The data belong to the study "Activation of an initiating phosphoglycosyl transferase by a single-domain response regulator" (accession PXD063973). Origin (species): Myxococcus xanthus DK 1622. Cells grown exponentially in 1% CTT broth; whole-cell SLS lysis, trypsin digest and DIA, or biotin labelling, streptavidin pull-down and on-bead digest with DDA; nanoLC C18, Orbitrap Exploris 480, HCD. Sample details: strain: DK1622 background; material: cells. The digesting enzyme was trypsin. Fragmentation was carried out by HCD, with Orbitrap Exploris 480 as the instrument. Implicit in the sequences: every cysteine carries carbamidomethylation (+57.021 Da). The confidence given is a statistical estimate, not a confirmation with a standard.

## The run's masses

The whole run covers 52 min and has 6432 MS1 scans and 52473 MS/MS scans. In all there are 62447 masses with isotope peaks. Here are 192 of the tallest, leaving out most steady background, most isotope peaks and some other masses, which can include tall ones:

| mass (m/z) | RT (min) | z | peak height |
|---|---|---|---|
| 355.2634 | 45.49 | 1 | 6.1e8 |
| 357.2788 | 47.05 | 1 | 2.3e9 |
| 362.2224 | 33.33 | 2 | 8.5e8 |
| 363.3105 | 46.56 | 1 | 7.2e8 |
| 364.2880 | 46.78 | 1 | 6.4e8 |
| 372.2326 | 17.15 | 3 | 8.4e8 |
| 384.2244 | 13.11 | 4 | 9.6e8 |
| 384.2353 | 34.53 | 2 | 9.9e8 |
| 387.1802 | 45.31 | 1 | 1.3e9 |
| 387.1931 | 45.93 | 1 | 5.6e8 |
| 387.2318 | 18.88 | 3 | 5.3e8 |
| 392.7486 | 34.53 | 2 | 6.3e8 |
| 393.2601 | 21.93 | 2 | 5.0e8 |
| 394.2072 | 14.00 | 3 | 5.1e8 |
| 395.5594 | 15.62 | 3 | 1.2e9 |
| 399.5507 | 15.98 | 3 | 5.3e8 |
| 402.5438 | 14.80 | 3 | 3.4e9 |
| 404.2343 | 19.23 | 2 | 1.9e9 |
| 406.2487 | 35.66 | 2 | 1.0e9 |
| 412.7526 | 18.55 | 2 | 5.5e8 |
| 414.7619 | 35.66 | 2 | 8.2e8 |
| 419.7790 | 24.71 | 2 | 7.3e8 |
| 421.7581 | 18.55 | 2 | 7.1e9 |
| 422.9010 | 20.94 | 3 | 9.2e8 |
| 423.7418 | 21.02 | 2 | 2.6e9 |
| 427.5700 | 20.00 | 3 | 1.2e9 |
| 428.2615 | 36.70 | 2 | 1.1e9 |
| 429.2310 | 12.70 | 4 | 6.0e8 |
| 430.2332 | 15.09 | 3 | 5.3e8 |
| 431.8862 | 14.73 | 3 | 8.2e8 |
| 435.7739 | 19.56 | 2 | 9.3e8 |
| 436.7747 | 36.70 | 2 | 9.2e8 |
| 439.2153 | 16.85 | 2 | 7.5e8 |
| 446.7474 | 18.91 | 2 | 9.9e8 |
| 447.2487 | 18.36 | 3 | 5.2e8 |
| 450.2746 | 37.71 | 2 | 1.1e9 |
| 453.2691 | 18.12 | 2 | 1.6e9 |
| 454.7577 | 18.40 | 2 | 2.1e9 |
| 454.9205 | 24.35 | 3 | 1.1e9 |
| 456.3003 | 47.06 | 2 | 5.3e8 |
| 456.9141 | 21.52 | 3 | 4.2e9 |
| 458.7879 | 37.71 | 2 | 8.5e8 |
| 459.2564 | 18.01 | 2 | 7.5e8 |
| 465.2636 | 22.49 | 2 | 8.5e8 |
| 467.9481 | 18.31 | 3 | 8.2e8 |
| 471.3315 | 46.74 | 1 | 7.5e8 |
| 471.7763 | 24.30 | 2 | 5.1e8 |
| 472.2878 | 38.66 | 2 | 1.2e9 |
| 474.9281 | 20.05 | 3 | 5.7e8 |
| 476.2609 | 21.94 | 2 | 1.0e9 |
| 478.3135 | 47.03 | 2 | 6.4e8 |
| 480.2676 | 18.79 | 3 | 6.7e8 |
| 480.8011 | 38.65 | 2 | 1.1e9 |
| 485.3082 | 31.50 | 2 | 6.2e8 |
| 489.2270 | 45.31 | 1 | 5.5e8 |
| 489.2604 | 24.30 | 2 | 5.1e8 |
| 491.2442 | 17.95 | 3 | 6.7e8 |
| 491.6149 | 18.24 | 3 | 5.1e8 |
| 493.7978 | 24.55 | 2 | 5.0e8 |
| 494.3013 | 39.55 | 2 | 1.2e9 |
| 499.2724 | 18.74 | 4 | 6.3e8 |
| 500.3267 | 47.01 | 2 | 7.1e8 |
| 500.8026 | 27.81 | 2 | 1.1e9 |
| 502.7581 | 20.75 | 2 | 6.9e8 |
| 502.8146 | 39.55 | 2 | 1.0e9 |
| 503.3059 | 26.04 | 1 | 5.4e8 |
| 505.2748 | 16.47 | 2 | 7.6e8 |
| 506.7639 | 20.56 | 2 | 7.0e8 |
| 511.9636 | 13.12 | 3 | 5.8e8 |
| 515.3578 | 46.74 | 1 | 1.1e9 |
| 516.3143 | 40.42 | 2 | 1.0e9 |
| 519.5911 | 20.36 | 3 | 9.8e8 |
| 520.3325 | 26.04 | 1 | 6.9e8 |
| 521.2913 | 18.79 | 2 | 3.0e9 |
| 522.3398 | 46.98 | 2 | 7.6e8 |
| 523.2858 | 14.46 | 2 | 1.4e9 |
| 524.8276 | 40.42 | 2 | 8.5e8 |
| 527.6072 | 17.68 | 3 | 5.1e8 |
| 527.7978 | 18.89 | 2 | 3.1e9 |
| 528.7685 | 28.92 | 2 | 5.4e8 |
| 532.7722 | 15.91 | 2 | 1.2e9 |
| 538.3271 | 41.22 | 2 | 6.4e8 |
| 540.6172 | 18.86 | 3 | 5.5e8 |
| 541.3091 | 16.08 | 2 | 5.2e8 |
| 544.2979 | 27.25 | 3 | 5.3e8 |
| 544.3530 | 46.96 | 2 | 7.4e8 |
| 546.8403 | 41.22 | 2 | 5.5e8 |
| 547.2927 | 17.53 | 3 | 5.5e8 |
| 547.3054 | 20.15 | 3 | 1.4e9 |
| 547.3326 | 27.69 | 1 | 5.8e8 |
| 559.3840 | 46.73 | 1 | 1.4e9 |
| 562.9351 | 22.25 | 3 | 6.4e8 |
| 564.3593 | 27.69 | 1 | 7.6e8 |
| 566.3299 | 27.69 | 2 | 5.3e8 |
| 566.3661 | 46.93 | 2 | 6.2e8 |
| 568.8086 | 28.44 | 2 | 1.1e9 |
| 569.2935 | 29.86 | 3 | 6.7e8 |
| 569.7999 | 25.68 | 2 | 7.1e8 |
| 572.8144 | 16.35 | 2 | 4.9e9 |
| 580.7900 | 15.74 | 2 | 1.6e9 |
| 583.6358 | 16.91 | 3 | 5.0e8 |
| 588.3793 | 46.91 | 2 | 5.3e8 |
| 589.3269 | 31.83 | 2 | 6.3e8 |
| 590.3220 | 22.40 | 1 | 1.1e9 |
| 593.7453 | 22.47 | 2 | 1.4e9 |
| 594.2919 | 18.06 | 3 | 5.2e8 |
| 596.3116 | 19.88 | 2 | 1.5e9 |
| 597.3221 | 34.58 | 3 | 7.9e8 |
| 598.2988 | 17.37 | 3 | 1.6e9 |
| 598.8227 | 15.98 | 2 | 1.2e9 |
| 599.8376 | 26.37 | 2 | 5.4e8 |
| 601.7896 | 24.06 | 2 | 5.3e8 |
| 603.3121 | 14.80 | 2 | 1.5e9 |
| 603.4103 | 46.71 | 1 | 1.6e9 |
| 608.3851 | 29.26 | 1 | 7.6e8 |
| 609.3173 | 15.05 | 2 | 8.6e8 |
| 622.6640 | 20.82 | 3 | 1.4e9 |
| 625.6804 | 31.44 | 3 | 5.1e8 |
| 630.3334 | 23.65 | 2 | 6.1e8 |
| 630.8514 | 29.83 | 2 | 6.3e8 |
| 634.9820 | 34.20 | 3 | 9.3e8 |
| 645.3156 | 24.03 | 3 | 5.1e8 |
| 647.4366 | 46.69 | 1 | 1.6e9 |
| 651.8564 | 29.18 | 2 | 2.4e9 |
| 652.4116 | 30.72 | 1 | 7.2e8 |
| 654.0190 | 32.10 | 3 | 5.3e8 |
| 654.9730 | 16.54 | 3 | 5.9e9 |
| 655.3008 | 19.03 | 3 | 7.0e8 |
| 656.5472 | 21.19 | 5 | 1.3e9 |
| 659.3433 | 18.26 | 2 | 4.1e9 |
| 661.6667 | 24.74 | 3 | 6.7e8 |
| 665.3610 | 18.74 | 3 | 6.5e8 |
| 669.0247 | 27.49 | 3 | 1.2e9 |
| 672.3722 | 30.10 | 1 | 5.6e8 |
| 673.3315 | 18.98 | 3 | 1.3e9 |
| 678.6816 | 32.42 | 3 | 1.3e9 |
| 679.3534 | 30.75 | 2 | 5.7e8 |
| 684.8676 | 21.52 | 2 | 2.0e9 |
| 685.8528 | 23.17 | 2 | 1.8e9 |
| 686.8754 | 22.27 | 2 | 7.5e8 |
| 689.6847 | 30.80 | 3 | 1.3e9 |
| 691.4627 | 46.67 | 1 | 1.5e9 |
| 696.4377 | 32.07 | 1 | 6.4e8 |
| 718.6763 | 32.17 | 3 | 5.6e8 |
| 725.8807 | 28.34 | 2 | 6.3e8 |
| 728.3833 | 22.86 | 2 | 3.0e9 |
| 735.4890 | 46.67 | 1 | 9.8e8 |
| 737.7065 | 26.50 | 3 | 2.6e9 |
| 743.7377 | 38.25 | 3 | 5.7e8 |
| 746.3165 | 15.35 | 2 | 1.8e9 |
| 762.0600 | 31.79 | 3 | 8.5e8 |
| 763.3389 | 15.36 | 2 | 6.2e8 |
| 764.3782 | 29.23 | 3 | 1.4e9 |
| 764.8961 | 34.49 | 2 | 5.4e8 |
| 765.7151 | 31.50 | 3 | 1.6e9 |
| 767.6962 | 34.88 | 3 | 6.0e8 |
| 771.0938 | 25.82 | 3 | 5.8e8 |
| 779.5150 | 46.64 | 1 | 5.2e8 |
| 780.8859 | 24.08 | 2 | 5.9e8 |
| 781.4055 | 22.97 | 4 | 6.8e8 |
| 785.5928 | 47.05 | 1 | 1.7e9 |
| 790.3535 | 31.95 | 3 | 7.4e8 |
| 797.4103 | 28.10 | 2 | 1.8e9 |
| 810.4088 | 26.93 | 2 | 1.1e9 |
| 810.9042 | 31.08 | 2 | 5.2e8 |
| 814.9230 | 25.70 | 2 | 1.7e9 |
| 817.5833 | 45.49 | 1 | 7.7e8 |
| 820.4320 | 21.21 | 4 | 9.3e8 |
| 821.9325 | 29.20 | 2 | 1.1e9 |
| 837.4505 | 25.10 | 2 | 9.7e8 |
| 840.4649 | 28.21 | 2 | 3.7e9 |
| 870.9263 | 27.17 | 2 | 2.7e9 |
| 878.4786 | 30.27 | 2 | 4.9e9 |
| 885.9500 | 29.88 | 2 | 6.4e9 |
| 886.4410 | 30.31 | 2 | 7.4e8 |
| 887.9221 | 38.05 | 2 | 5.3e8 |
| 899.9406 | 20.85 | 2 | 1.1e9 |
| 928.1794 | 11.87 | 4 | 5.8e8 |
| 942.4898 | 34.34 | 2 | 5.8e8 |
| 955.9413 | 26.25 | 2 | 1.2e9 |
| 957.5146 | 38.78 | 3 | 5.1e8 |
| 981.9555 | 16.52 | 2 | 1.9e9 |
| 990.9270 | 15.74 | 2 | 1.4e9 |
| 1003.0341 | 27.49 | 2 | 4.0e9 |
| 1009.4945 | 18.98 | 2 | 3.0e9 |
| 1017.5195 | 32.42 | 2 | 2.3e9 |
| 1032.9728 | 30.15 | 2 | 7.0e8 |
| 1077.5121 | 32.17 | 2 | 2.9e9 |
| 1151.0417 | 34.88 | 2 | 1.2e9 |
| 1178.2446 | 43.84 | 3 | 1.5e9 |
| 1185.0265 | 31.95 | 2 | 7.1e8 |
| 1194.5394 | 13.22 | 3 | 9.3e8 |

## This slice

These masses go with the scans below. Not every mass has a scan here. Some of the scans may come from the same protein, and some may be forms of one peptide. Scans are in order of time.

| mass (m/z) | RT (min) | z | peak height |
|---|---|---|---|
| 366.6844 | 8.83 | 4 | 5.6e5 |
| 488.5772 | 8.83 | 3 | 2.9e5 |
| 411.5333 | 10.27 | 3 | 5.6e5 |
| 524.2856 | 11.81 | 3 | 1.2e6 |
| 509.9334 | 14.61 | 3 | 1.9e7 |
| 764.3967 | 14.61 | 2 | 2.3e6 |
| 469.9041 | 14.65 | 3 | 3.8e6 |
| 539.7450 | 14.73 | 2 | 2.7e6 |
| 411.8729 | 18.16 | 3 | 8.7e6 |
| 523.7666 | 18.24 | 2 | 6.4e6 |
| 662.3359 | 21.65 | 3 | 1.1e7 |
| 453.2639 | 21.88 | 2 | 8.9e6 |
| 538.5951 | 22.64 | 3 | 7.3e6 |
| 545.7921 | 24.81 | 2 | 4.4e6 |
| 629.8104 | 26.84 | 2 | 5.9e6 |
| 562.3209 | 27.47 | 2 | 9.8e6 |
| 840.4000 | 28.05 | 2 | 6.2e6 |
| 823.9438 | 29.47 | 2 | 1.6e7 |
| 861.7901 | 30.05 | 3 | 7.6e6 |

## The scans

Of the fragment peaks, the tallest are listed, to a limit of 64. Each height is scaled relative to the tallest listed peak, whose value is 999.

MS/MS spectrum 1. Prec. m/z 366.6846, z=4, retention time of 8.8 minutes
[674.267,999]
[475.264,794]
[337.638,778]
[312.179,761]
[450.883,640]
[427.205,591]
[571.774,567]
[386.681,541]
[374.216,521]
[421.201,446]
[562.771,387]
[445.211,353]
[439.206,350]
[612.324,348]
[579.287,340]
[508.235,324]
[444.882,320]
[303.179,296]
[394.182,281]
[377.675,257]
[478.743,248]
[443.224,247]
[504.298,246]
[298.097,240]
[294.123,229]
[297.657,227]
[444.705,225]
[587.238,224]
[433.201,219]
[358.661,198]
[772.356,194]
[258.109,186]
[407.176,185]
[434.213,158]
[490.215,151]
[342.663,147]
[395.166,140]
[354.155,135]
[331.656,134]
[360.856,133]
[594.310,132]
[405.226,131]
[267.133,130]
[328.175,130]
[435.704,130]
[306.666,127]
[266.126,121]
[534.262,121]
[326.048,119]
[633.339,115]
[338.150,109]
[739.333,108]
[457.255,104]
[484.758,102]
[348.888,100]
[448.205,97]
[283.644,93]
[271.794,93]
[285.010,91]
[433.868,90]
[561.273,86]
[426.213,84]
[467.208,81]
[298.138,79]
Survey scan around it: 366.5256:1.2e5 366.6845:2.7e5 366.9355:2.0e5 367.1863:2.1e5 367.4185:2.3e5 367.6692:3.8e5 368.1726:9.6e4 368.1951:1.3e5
Peaks accounted for: 258.109 internal GEA, 266.126 internal AHG, 297.657 y_6-H2O 2+, 298.097 internal CH, 303.179 y_3, 306.666 y_6 2+, 374.216 y_4, 377.675 y_7-H2O 2+, 386.681 y_7 2+, 395.166 internal AHGE, 427.205 y_12 3+, 443.224 y_8 2+, 450.883 y_13 3+, 457.255 y_5-H2O, 475.264 y_5, 478.743 y_9 2+, 534.262 y_10-H2O 2+, 562.771 y_11-H2O 2+, 571.774 y_11 2+, 579.287 b_6, 594.310 y_6-H2O, 612.324 y_6, 772.356 y_7
ID: LAHGEALCHTAAGR, probability 99%
Protein: Uncharacterized protein (MXAN_2087, Q1DAK7)

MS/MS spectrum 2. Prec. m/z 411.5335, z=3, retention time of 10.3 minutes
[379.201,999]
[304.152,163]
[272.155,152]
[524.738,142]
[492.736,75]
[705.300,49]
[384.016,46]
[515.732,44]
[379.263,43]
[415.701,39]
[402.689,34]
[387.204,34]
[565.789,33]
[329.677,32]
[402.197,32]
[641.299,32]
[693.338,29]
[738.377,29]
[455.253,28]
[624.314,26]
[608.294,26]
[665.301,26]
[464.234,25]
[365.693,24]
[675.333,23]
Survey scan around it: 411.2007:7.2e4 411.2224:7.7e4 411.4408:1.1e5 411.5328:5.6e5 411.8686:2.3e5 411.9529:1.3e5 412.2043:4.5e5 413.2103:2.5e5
Peaks accounted for: 415.701 y_7 2+, 464.234 y_4, 492.736 y_9-CH4SO 2+, 515.732 y_9-H2O 2+, 524.738 y_9 2+, 641.299 b_6, 675.333 y_6-H2O, 693.338 y_6
ID: ALM[Oxidation]AHTQMSAR, probability 99%
Protein: ATP-dependent protease subunit HslV (hslV, Q1D802)

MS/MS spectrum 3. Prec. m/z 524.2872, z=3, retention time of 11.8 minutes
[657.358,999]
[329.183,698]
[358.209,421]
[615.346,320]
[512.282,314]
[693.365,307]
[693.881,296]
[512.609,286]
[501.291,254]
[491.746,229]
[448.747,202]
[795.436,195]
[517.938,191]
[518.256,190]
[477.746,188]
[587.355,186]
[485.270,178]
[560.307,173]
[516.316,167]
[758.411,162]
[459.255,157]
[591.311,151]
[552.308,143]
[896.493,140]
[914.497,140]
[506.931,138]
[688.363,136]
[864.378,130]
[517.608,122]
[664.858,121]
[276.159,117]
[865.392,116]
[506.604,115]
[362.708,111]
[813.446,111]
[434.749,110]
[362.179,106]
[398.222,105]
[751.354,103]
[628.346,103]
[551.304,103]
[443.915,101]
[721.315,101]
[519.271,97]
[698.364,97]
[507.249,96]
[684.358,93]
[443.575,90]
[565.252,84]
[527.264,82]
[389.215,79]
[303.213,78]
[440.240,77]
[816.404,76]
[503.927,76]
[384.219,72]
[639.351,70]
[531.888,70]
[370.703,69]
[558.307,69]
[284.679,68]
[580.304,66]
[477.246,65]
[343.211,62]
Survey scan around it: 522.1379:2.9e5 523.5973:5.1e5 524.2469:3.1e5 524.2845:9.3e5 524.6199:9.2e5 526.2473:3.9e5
Peaks accounted for: 329.183 y_7 2+, 358.209 y_4, 370.703 y_8-H2O 2+, 398.222 b_9-H2O 2+, 448.747 b_10-H2O 2+, 459.255 y_5, 560.307 y_6, 587.355 a_7, 615.346 b_7, 639.351 y_7-H2O, 657.358 y_7, 684.358 b_15 2+, 758.411 y_8, 795.436 b_9-H2O, 813.446 b_9, 896.493 b_10-H2O, 914.497 b_10
ID: KALGTSGPTTPTTPGGK, probability 90%
Protein: N-acetylmuramoyl-L-alanine amidase (MXAN_0987, Q1DDM5)

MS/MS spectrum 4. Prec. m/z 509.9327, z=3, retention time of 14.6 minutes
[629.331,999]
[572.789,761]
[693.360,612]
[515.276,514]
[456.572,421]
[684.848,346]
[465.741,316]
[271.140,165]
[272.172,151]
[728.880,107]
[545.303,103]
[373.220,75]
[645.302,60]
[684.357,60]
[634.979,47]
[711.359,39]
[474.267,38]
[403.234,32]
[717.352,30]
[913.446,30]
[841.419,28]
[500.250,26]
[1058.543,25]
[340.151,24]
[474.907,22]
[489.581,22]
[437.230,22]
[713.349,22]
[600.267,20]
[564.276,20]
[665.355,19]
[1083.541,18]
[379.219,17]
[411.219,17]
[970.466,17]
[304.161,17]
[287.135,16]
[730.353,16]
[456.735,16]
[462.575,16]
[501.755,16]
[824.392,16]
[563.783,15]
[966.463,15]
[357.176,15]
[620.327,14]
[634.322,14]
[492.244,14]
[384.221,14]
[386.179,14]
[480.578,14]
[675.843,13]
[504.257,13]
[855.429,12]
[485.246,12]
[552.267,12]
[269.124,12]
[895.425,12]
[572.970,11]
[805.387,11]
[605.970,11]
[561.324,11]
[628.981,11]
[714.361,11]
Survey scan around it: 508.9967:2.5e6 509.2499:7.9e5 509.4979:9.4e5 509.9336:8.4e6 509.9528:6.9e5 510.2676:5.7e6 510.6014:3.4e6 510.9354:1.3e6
Peaks accounted for: 271.140 b_3, 287.135 y_2-NH3, 304.161 y_2, 357.176 internal QLD, 384.221 b_4, 386.179 internal GRGD, 403.234 y_3, 437.230 y_8 2+, 456.735 y_9-H2O 2+, 462.575 y_13 3+, 465.741 y_9 2+, 474.267 y_4, 492.244 b_10 2+, 504.257 p-NH3 3+, 515.276 y_10 2+, 545.303 y_5, 563.783 y_11-H2O 2+, 564.276 y_11-NH3 2+, 572.789 y_11 2+, 620.327 y_12-H2O 2+, 629.331 y_12 2+, 684.357 y_13-H2O 2+, 684.848 y_13-NH3 2+, 693.360 y_13 2+, 717.352 y_7, 728.880 y_14 2+, 913.446 y_9-NH3, 966.463 b_10-NH3
ID: AAQLDVGRGDAAVER, probability 99%
Protein: Uncharacterized protein (MXAN_2087, Q1DAK7)

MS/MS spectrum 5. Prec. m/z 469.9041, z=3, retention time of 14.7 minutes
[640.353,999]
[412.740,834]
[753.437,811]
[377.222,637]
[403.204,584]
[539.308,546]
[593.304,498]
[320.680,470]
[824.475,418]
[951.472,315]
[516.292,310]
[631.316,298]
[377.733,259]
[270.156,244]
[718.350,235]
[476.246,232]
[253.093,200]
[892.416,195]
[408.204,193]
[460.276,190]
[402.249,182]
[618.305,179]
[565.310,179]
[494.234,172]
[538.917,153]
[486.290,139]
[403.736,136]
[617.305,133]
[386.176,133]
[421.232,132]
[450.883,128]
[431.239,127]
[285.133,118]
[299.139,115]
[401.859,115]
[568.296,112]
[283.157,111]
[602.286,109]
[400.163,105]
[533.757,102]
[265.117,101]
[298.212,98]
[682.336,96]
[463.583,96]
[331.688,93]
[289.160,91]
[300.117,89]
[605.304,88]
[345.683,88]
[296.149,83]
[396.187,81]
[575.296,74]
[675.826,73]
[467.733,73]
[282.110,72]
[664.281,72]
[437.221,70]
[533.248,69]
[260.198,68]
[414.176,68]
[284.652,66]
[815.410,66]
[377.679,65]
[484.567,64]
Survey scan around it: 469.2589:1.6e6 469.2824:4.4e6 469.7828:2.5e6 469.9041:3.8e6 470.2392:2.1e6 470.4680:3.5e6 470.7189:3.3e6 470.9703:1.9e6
Peaks accounted for: 282.110 internal PSD-H2O, 289.160 y_2, 300.117 internal PSD, 345.683 b_7 2+, 386.176 y_3-NH3, 403.204 y_3, 408.204 y_7 2+, 437.221 b_4, 494.234 b_5, 516.292 y_4, 565.310 a_6, 575.296 b_6-H2O, 593.304 b_6, 617.305 b_12 2+, 631.316 y_5, 718.350 y_6, 815.410 y_7, 892.416 b_9
ID: GELHGVPSDINNR, probability 99%
Protein: N-acetylmuramoyl-L-alanine amidase (MXAN_0987, Q1DDM5)
Probably co-isolated: IALTHNLR, 2+, precursor 469.28. Ions: 298.212 b_3, 402.249 y_3, 539.308 y_4, 640.353 y_5, 753.437 y_6, 824.475 y_7

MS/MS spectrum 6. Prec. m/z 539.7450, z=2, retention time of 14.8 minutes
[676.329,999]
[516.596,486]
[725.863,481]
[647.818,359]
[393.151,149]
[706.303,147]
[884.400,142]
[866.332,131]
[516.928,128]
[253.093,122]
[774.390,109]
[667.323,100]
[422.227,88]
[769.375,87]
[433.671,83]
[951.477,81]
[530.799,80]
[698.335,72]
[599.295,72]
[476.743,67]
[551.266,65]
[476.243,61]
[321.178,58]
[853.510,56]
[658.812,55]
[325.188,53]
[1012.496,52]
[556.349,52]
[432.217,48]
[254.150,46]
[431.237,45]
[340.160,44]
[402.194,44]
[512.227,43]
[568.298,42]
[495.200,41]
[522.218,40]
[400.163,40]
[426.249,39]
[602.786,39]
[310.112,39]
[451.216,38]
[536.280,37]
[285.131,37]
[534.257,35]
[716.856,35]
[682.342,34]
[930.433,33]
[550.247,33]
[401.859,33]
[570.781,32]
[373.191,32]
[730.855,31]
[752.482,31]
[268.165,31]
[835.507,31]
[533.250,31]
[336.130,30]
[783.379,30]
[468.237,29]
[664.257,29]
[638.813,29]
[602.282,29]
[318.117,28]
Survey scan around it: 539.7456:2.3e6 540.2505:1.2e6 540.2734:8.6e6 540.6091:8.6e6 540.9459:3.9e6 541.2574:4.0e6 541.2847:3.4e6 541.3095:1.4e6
Peaks accounted for: 373.191 b_3, 433.671 y_7 2+, 706.303 y_6, 866.332 y_7
ID: LVCPNMGCK, probability 90%
Protein: Uncharacterized protein (MXAN_2087, Q1DAK7)

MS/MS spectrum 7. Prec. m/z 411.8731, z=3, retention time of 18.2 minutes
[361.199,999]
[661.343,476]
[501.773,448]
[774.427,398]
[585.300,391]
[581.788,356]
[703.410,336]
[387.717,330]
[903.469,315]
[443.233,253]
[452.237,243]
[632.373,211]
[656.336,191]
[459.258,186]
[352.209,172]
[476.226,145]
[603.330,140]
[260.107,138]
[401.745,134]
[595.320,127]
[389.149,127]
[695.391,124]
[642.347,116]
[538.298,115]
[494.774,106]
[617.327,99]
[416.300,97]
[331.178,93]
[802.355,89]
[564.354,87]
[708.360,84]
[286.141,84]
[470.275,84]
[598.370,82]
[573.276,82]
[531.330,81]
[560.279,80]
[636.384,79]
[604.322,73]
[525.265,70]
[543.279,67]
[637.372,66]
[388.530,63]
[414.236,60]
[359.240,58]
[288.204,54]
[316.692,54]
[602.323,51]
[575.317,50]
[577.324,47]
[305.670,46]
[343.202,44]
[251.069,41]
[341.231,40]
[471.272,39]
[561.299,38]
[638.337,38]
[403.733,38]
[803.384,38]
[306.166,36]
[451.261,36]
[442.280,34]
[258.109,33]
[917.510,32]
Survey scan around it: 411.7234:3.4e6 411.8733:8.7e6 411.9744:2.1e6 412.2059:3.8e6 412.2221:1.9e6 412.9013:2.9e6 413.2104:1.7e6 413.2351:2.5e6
Peaks accounted for: 260.107 internal CV, 331.178 y_5 2+, 361.199 y_2, 387.717 y_6 2+, 389.149 internal CVE, 414.236 internal LGKD, 443.233 y_7-H2O 2+, 452.237 y_7 2+, 476.226 y_3, 501.773 y_8 2+, 573.276 b_5, 581.788 y_9 2+, 604.322 y_4, 661.343 y_5, 774.427 y_6, 903.469 y_7
ID: ACVELGKDWR, probability 99%
Protein: ATP-dependent protease subunit HslV (hslV, Q1D802)
Probably co-isolated: ARLEDAADVATDKLR, 4+, precursor 411.72. Ions: 288.204 y_2, 341.231 b_3, 416.300 y_3, 470.275 b_4, 531.330 y_4, 585.300 b_5, 632.373 y_5, 656.336 b_6, 703.410 y_6, 917.510 y_8

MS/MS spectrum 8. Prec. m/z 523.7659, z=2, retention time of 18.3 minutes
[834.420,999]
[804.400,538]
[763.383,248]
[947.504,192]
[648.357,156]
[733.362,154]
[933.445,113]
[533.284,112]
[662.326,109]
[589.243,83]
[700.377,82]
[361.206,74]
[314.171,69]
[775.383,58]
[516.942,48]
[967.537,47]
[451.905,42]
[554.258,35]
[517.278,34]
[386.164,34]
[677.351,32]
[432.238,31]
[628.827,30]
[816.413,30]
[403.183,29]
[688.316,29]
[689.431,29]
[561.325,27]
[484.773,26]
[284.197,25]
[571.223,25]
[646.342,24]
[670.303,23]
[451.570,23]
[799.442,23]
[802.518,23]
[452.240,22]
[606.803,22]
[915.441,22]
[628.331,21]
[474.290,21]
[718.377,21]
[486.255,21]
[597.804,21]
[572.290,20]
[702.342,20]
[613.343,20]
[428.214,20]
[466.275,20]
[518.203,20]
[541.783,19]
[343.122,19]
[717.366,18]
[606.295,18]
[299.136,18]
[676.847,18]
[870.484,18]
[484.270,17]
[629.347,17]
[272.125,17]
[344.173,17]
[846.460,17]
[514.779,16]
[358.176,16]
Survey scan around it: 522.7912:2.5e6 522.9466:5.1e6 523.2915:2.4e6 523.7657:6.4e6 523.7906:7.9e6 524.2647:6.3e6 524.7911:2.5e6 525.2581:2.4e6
Peaks accounted for: 272.125 internal EAA, 314.171 b_3, 344.173 y_2-NH3, 358.176 y_6-H2O 2+, 432.238 y_3, 533.284 y_4, 662.326 y_5, 733.362 y_6, 804.400 y_7, 915.441 y_8-H2O, 933.445 y_8
ID: LEAAETAWR, probability 99%
Protein: Uncharacterized protein (MXAN_2087, Q1DAK7)
Probably co-isolated: VLADSSLDVK, 2+, precursor 523.79. Ions: 284.197 b_3, 361.206 y_3, 474.290 y_4, 486.255 b_5, 561.325 y_5, 648.357 y_6, 763.383 y_7, 834.420 y_8, 947.504 y_9

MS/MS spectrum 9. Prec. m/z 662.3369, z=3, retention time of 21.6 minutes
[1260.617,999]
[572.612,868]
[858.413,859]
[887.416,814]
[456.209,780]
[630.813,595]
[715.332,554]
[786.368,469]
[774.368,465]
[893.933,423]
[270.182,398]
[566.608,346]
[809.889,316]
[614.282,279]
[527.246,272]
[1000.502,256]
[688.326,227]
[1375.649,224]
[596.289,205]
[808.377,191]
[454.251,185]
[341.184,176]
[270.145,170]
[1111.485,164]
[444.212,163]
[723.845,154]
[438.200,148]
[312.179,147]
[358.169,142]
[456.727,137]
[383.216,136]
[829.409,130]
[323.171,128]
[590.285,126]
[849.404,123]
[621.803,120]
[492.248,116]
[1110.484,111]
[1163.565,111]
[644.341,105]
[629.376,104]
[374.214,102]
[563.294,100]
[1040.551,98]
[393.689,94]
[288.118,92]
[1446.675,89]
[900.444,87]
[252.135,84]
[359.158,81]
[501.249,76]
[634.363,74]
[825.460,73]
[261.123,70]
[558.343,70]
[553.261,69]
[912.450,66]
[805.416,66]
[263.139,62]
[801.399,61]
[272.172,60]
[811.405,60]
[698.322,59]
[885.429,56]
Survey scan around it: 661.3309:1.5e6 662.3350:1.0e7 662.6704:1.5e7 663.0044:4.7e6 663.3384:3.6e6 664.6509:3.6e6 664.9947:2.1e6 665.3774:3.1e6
Peaks accounted for: 252.135 internal PAT-H2O, 261.123 internal PY, 270.145 internal PAT, 270.182 b_3, 288.118 internal TAD, 312.179 y_2, 341.184 internal APAT, 358.169 y_6 2+, 359.158 internal ATAD, 383.216 y_3, 393.689 y_7 2+, 444.212 y_8 2+, 454.251 y_4, 456.209 internal PATAD, 553.261 internal PATADP, 572.612 y_16 3+, 596.289 y_17 3+, 614.282 y_5, 621.803 y_11-H2O 2+, 630.813 y_11 2+, 688.326 y_12 2+, 715.332 y_6, 723.845 y_13 2+, 774.368 y_14 2+, 786.368 y_7, 809.889 y_15 2+, 849.404 y_16-H2O 2+, 858.413 y_16 2+, 887.416 y_8, 893.933 y_17 2+, 1000.502 y_9, 1163.565 y_10, 1260.617 y_11, 1375.649 y_12, 1446.675 y_13
ID: VVAPATADPYLTATCAAHR, probability 99%
Protein: Conserved domain protein (MXAN_7029, Q1CWT1)

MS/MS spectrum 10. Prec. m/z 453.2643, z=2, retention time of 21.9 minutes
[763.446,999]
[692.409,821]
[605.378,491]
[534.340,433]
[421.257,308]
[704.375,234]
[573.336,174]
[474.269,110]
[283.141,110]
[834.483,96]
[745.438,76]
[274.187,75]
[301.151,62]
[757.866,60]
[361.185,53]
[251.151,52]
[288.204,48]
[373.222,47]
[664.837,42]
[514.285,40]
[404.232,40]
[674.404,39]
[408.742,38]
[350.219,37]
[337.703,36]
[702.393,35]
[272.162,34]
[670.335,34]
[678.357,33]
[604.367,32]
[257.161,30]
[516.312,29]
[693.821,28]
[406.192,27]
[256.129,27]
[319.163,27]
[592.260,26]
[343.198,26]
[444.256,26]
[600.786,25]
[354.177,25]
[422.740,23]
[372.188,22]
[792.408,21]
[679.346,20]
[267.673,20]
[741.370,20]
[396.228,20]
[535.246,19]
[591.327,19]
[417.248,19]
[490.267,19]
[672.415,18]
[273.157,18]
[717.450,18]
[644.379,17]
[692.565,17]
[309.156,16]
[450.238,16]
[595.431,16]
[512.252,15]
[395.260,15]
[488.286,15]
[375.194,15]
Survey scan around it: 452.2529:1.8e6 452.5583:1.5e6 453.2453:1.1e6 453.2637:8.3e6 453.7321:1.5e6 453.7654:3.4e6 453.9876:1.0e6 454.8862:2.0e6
Peaks accounted for: 257.161 y_2-NH3, 267.673 y_4 2+, 272.162 internal SAL, 273.157 a_4, 274.187 y_2, 283.141 b_4-H2O, 301.151 b_4, 337.703 y_6-H2O 2+, 343.198 internal ASAL, 354.177 b_5-H2O, 372.188 b_5, 373.222 y_7-H2O 2+, 404.232 y_3-NH3, 408.742 y_8-H2O 2+, 421.257 y_3, 444.256 p-H2O 2+, 534.340 y_4, 605.378 y_5, 674.404 y_6-H2O, 692.409 y_6, 745.438 y_7-H2O, 763.446 y_7, 834.483 y_8
ID: AAASALFVR, probability 99%
Protein: Uncharacterized protein (MXAN_2087, Q1DAK7)

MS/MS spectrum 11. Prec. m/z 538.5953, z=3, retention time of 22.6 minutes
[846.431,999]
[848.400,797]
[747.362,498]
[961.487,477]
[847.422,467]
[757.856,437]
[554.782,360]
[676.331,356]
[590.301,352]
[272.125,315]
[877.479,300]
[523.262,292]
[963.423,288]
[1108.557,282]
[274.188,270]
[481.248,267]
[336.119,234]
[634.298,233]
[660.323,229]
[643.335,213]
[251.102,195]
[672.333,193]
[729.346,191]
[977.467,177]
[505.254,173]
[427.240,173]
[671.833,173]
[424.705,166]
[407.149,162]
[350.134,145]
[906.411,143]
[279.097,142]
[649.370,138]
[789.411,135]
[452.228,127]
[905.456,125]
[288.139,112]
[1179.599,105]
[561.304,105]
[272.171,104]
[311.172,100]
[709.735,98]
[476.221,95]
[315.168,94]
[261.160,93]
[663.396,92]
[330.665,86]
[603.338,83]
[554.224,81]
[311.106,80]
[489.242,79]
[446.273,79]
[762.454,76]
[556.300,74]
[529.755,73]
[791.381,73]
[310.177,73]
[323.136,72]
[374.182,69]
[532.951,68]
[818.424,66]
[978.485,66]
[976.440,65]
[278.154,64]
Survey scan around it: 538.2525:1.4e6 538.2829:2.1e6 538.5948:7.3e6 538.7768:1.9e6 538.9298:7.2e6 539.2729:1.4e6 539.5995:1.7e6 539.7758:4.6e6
Peaks accounted for: 251.102 internal DY-CO, 261.160 internal FL, 272.125 b_3, 279.097 internal DY, 330.665 y_5 2+, 336.119 internal GDY, 350.134 internal DYA, 374.182 y_6 2+, 424.705 y_7 2+, 452.228 y_3, 481.248 y_8 2+, 505.254 y_4-H2O, 523.262 y_4, 554.782 y_9 2+, 590.301 y_10 2+, 660.323 y_5, 671.833 y_11 2+, 672.333 y_11 2+ M+1, 729.346 y_12 2+, 747.362 y_6, 757.856 y_13 2+, 848.400 y_7, 961.487 y_8, 1108.557 y_9, 1179.599 y_10
ID: VGDYAFLTSHAYNR, probability 99%
Protein: Uncharacterized protein (MXAN_2087, Q1DAK7)
Probably co-isolated: AKDILFDVR, 2+, precursor 538.81. Ions: 274.188 y_2, 315.168 b_3, 649.370 y_5, 762.454 y_6, 877.479 y_7

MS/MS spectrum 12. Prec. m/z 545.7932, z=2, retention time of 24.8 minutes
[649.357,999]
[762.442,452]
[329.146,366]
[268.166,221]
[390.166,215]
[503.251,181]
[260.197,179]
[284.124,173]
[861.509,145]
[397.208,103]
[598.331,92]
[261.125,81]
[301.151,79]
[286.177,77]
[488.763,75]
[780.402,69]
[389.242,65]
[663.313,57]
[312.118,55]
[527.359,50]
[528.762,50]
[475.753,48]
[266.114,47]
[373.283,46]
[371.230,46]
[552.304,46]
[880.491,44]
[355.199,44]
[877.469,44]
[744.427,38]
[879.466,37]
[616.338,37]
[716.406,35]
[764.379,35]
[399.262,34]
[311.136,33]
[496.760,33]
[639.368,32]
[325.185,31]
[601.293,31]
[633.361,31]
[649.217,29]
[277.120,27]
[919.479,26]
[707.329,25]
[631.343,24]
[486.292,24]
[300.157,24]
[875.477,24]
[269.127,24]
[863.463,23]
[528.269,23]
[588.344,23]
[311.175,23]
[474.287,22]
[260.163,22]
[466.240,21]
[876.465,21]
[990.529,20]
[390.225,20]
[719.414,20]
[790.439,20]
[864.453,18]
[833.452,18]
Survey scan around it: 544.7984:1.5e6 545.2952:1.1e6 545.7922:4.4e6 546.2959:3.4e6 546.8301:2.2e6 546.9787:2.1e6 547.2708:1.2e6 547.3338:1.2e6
Peaks accounted for: 260.197 y_2, 261.125 internal PY, 301.151 a_3, 311.136 b_3-H2O, 312.118 b_3-NH3, 325.185 y_5 2+, 329.146 b_3, 371.230 y_3-H2O, 389.242 y_3, 390.166 internal PYE, 503.251 internal LPYE, 552.304 y_4, 631.343 y_5-H2O, 649.357 y_5, 744.427 y_6-H2O, 762.442 y_6, 861.509 y_7
ID: DNVLPYELK, probability 99%
Protein: Conserved domain protein (MXAN_7029, Q1CWT1)

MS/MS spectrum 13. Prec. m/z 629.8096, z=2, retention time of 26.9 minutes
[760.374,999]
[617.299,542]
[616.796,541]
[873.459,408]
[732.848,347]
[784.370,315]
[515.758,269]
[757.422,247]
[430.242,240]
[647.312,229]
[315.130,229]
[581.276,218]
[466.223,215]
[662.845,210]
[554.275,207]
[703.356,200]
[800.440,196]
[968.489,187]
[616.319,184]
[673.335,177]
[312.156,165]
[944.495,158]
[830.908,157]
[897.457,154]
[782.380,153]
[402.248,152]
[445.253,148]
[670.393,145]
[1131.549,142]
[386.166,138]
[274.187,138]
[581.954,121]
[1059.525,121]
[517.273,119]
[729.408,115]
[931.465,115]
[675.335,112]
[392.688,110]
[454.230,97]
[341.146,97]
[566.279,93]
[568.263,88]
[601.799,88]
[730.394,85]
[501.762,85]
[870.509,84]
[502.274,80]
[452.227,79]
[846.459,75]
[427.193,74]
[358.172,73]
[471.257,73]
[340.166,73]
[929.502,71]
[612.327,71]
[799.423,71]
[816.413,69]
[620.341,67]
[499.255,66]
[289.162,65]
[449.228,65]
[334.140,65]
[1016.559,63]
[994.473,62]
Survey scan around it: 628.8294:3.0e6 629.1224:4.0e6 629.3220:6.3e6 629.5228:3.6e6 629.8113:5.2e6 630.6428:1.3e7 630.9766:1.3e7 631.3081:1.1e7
Peaks accounted for: 289.162 y_3, 315.130 b_4, 358.172 a_5, 386.166 b_5, 402.248 y_4, 471.257 a_6, 499.255 b_6, 517.273 y_5, 703.356 y_6, 760.374 y_7, 873.459 y_8, 944.495 y_9, 1059.525 y_10
ID: AGADALGWDLGGR, probability 99%
Protein: Conserved domain protein (MXAN_7029, Q1CWT1)

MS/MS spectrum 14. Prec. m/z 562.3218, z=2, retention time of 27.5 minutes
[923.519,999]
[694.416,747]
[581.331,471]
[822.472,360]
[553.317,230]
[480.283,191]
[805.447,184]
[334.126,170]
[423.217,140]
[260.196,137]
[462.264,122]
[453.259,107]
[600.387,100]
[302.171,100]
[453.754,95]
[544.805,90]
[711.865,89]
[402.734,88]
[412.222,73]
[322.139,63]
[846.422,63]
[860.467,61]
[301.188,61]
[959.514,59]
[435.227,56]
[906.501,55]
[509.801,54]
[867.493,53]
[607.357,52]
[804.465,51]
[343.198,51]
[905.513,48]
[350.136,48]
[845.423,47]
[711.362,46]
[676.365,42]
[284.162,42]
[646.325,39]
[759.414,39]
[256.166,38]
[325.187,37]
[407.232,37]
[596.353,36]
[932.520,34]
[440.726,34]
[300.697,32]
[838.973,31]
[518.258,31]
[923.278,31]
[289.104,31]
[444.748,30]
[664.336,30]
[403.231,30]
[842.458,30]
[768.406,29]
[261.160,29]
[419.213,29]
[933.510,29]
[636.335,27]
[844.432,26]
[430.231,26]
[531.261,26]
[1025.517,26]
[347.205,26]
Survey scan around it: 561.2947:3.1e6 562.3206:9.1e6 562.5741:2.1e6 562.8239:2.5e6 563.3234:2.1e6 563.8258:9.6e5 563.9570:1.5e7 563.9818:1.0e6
Peaks accounted for: 260.196 y_2, 284.162 b_3-H2O, 302.171 b_3, 322.139 internal TGY, 325.187 internal LTQ-H2O, 343.198 internal LTQ, 402.734 y_7-H2O 2+, 403.231 y_7-NH3 2+, 412.222 b_4-H2O, 430.231 b_4, 435.227 internal LTGY, 453.259 y_8-H2O 2+, 453.754 y_8-NH3 2+, 462.264 y_8 2+, 480.283 y_4, 509.801 y_9-H2O 2+, 553.317 p-H2O 2+, 581.331 y_5, 694.416 y_6, 804.465 y_7-H2O, 805.447 y_7-NH3, 822.472 y_7, 905.513 y_8-H2O, 906.501 y_8-NH3, 923.519 y_8, 959.514 b_9-H2O
ID: SLTQLTGYLK, probability 99%
Protein: N-acetylmuramoyl-L-alanine amidase (MXAN_0987, Q1DDM5)

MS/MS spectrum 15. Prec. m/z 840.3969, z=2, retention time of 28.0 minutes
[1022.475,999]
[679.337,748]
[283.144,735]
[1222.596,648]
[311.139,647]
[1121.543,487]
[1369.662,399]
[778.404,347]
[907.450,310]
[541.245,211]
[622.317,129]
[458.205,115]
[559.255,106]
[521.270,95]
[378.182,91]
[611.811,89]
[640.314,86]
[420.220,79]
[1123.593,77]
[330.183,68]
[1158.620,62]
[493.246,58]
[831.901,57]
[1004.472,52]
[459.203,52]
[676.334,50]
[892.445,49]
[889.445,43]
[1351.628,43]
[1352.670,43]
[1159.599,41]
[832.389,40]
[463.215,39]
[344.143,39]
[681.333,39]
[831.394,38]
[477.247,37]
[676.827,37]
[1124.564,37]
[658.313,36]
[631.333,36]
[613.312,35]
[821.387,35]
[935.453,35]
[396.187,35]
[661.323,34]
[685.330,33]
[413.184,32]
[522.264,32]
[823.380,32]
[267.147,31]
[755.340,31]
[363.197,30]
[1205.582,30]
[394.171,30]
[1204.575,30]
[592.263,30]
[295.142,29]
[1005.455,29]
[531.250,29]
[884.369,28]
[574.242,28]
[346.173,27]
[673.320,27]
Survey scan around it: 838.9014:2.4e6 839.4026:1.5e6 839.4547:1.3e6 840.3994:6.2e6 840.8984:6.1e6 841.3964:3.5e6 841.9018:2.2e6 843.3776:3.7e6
Peaks accounted for: 267.147 internal FF-CO, 283.144 a_2, 295.142 internal FF, 311.139 b_2, 344.143 internal VDE, 346.173 y_3-NH3, 363.197 y_3, 420.220 y_4, 458.205 b_3, 463.215 internal FTVD, 521.270 y_5, 541.245 b_4-H2O, 559.255 b_4, 622.317 y_6, 640.314 b_5-H2O, 661.323 y_7-H2O, 676.334 y_13-H2O 2+, 676.827 y_13-NH3 2+, 679.337 y_7, 685.330 y_13 2+, 755.340 b_6-H2O, 778.404 y_8, 831.394 p-H2O 2+, 831.901 p-H2O 2+ M+1, 889.445 y_9-H2O, 907.450 y_9, 1004.472 y_10-H2O, 1005.455 y_10-NH3, 1022.475 y_10, 1121.543 y_11, 1204.575 y_12-H2O, 1205.582 y_12-H2O M+1, 1222.596 y_12, 1369.662 y_13
ID: YFFTVDEVGTTGSTR, probability 99%
Protein: Uncharacterized protein (MXAN_2087, Q1DAK7)

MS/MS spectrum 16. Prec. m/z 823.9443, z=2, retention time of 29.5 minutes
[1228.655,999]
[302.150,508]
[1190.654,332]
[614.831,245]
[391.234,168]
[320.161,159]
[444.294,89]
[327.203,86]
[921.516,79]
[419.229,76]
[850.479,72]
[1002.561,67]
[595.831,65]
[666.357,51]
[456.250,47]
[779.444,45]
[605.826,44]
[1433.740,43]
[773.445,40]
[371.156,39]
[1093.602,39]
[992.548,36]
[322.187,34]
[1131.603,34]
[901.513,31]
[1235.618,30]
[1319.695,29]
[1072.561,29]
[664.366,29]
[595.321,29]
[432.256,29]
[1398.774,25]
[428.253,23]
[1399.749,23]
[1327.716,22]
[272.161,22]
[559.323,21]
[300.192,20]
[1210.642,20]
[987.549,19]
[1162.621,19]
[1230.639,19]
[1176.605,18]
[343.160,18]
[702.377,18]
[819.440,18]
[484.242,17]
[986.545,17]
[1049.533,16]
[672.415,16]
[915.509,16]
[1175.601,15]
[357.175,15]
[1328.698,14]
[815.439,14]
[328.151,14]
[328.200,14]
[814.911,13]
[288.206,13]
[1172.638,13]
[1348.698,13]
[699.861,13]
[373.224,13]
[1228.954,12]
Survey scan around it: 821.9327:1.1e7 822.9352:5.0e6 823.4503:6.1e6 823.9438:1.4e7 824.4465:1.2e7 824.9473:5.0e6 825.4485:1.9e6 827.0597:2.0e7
Peaks accounted for: 272.161 internal TAV, 288.206 y_2, 302.150 b_3-H2O, 320.161 b_3, 328.151 internal PET, 391.234 a_4, 419.229 b_4, 444.294 y_4, 559.323 y_5, 605.826 y_11-H2O 2+, 614.831 y_11 2+, 664.366 y_12 2+, 815.439 p-NH3 2+, 901.513 y_8, 1002.561 y_9, 1131.603 y_10, 1210.642 y_11-H2O, 1228.655 y_11, 1327.716 y_12, 1398.774 y_13
ID: FTAVPETQTLDGVLR, probability 99%
Protein: Conserved domain protein (MXAN_7029, Q1CWT1)

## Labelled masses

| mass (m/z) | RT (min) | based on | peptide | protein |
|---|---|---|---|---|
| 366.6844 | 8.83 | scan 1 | LAHGEALCHTAAGR | Uncharacterized protein (Q1DAK7) |
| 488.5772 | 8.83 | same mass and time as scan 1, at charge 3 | LAHGEALCHTAAGR | Uncharacterized protein (Q1DAK7) |
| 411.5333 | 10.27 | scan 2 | ALM[Oxidation]AHTQMSAR | hslV |
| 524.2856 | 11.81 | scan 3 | KALGTSGPTTPTTPGGK | N-acetylmuramoyl-L-alanine amidase (Q1DDM5) |
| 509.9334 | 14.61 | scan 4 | AAQLDVGRGDAAVER | Uncharacterized protein (Q1DAK7) |
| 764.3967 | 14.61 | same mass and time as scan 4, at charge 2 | AAQLDVGRGDAAVER | Uncharacterized protein (Q1DAK7) |
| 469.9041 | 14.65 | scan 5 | GELHGVPSDINNR | N-acetylmuramoyl-L-alanine amidase (Q1DDM5) |
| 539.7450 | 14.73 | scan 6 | LVCPNMGCK | Uncharacterized protein (Q1DAK7) |
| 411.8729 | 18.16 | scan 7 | ACVELGKDWR | hslV |
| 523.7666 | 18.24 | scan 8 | LEAAETAWR | Uncharacterized protein (Q1DAK7) |
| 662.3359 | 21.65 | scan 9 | VVAPATADPYLTATCAAHR | Conserved domain protein (Q1CWT1) |
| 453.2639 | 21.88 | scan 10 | AAASALFVR | Uncharacterized protein (Q1DAK7) |
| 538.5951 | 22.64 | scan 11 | VGDYAFLTSHAYNR | Uncharacterized protein (Q1DAK7) |
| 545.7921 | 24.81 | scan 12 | DNVLPYELK | Conserved domain protein (Q1CWT1) |
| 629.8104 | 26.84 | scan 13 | AGADALGWDLGGR | Conserved domain protein (Q1CWT1) |
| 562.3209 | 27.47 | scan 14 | SLTQLTGYLK | N-acetylmuramoyl-L-alanine amidase (Q1DDM5) |
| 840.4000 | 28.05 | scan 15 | YFFTVDEVGTTGSTR | Uncharacterized protein (Q1DAK7) |
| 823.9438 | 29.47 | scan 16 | FTAVPETQTLDGVLR | Conserved domain protein (Q1CWT1) |
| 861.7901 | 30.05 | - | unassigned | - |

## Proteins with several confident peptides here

- Scans 1, 4, 6, 8, 10, 11 and 15: 7 peptides of Uncharacterized protein (MXAN_2087, Q1DAK7). These scans cover residues 18-32, 35-43, 96-118, 165-173, 175-188 and 219-233 of its 358 residues.
- Scans 2 and 7: 2 peptides of ATP-dependent protease subunit HslV (hslV, Q1D802). These scans cover residues 78-87 and 139-149 of its 175 residues.
- Scans 3, 5 and 14: 3 peptides of N-acetylmuramoyl-L-alanine amidase (MXAN_0987, Q1DDM5). These scans cover residues 26-42, 119-131 and 154-163 of its 203 residues.
- Scans 9, 12, 13 and 16: 4 peptides of Conserved domain protein (MXAN_7029, Q1CWT1). These scans cover residues 53-84, 182-196 and 251-259 of its 282 residues.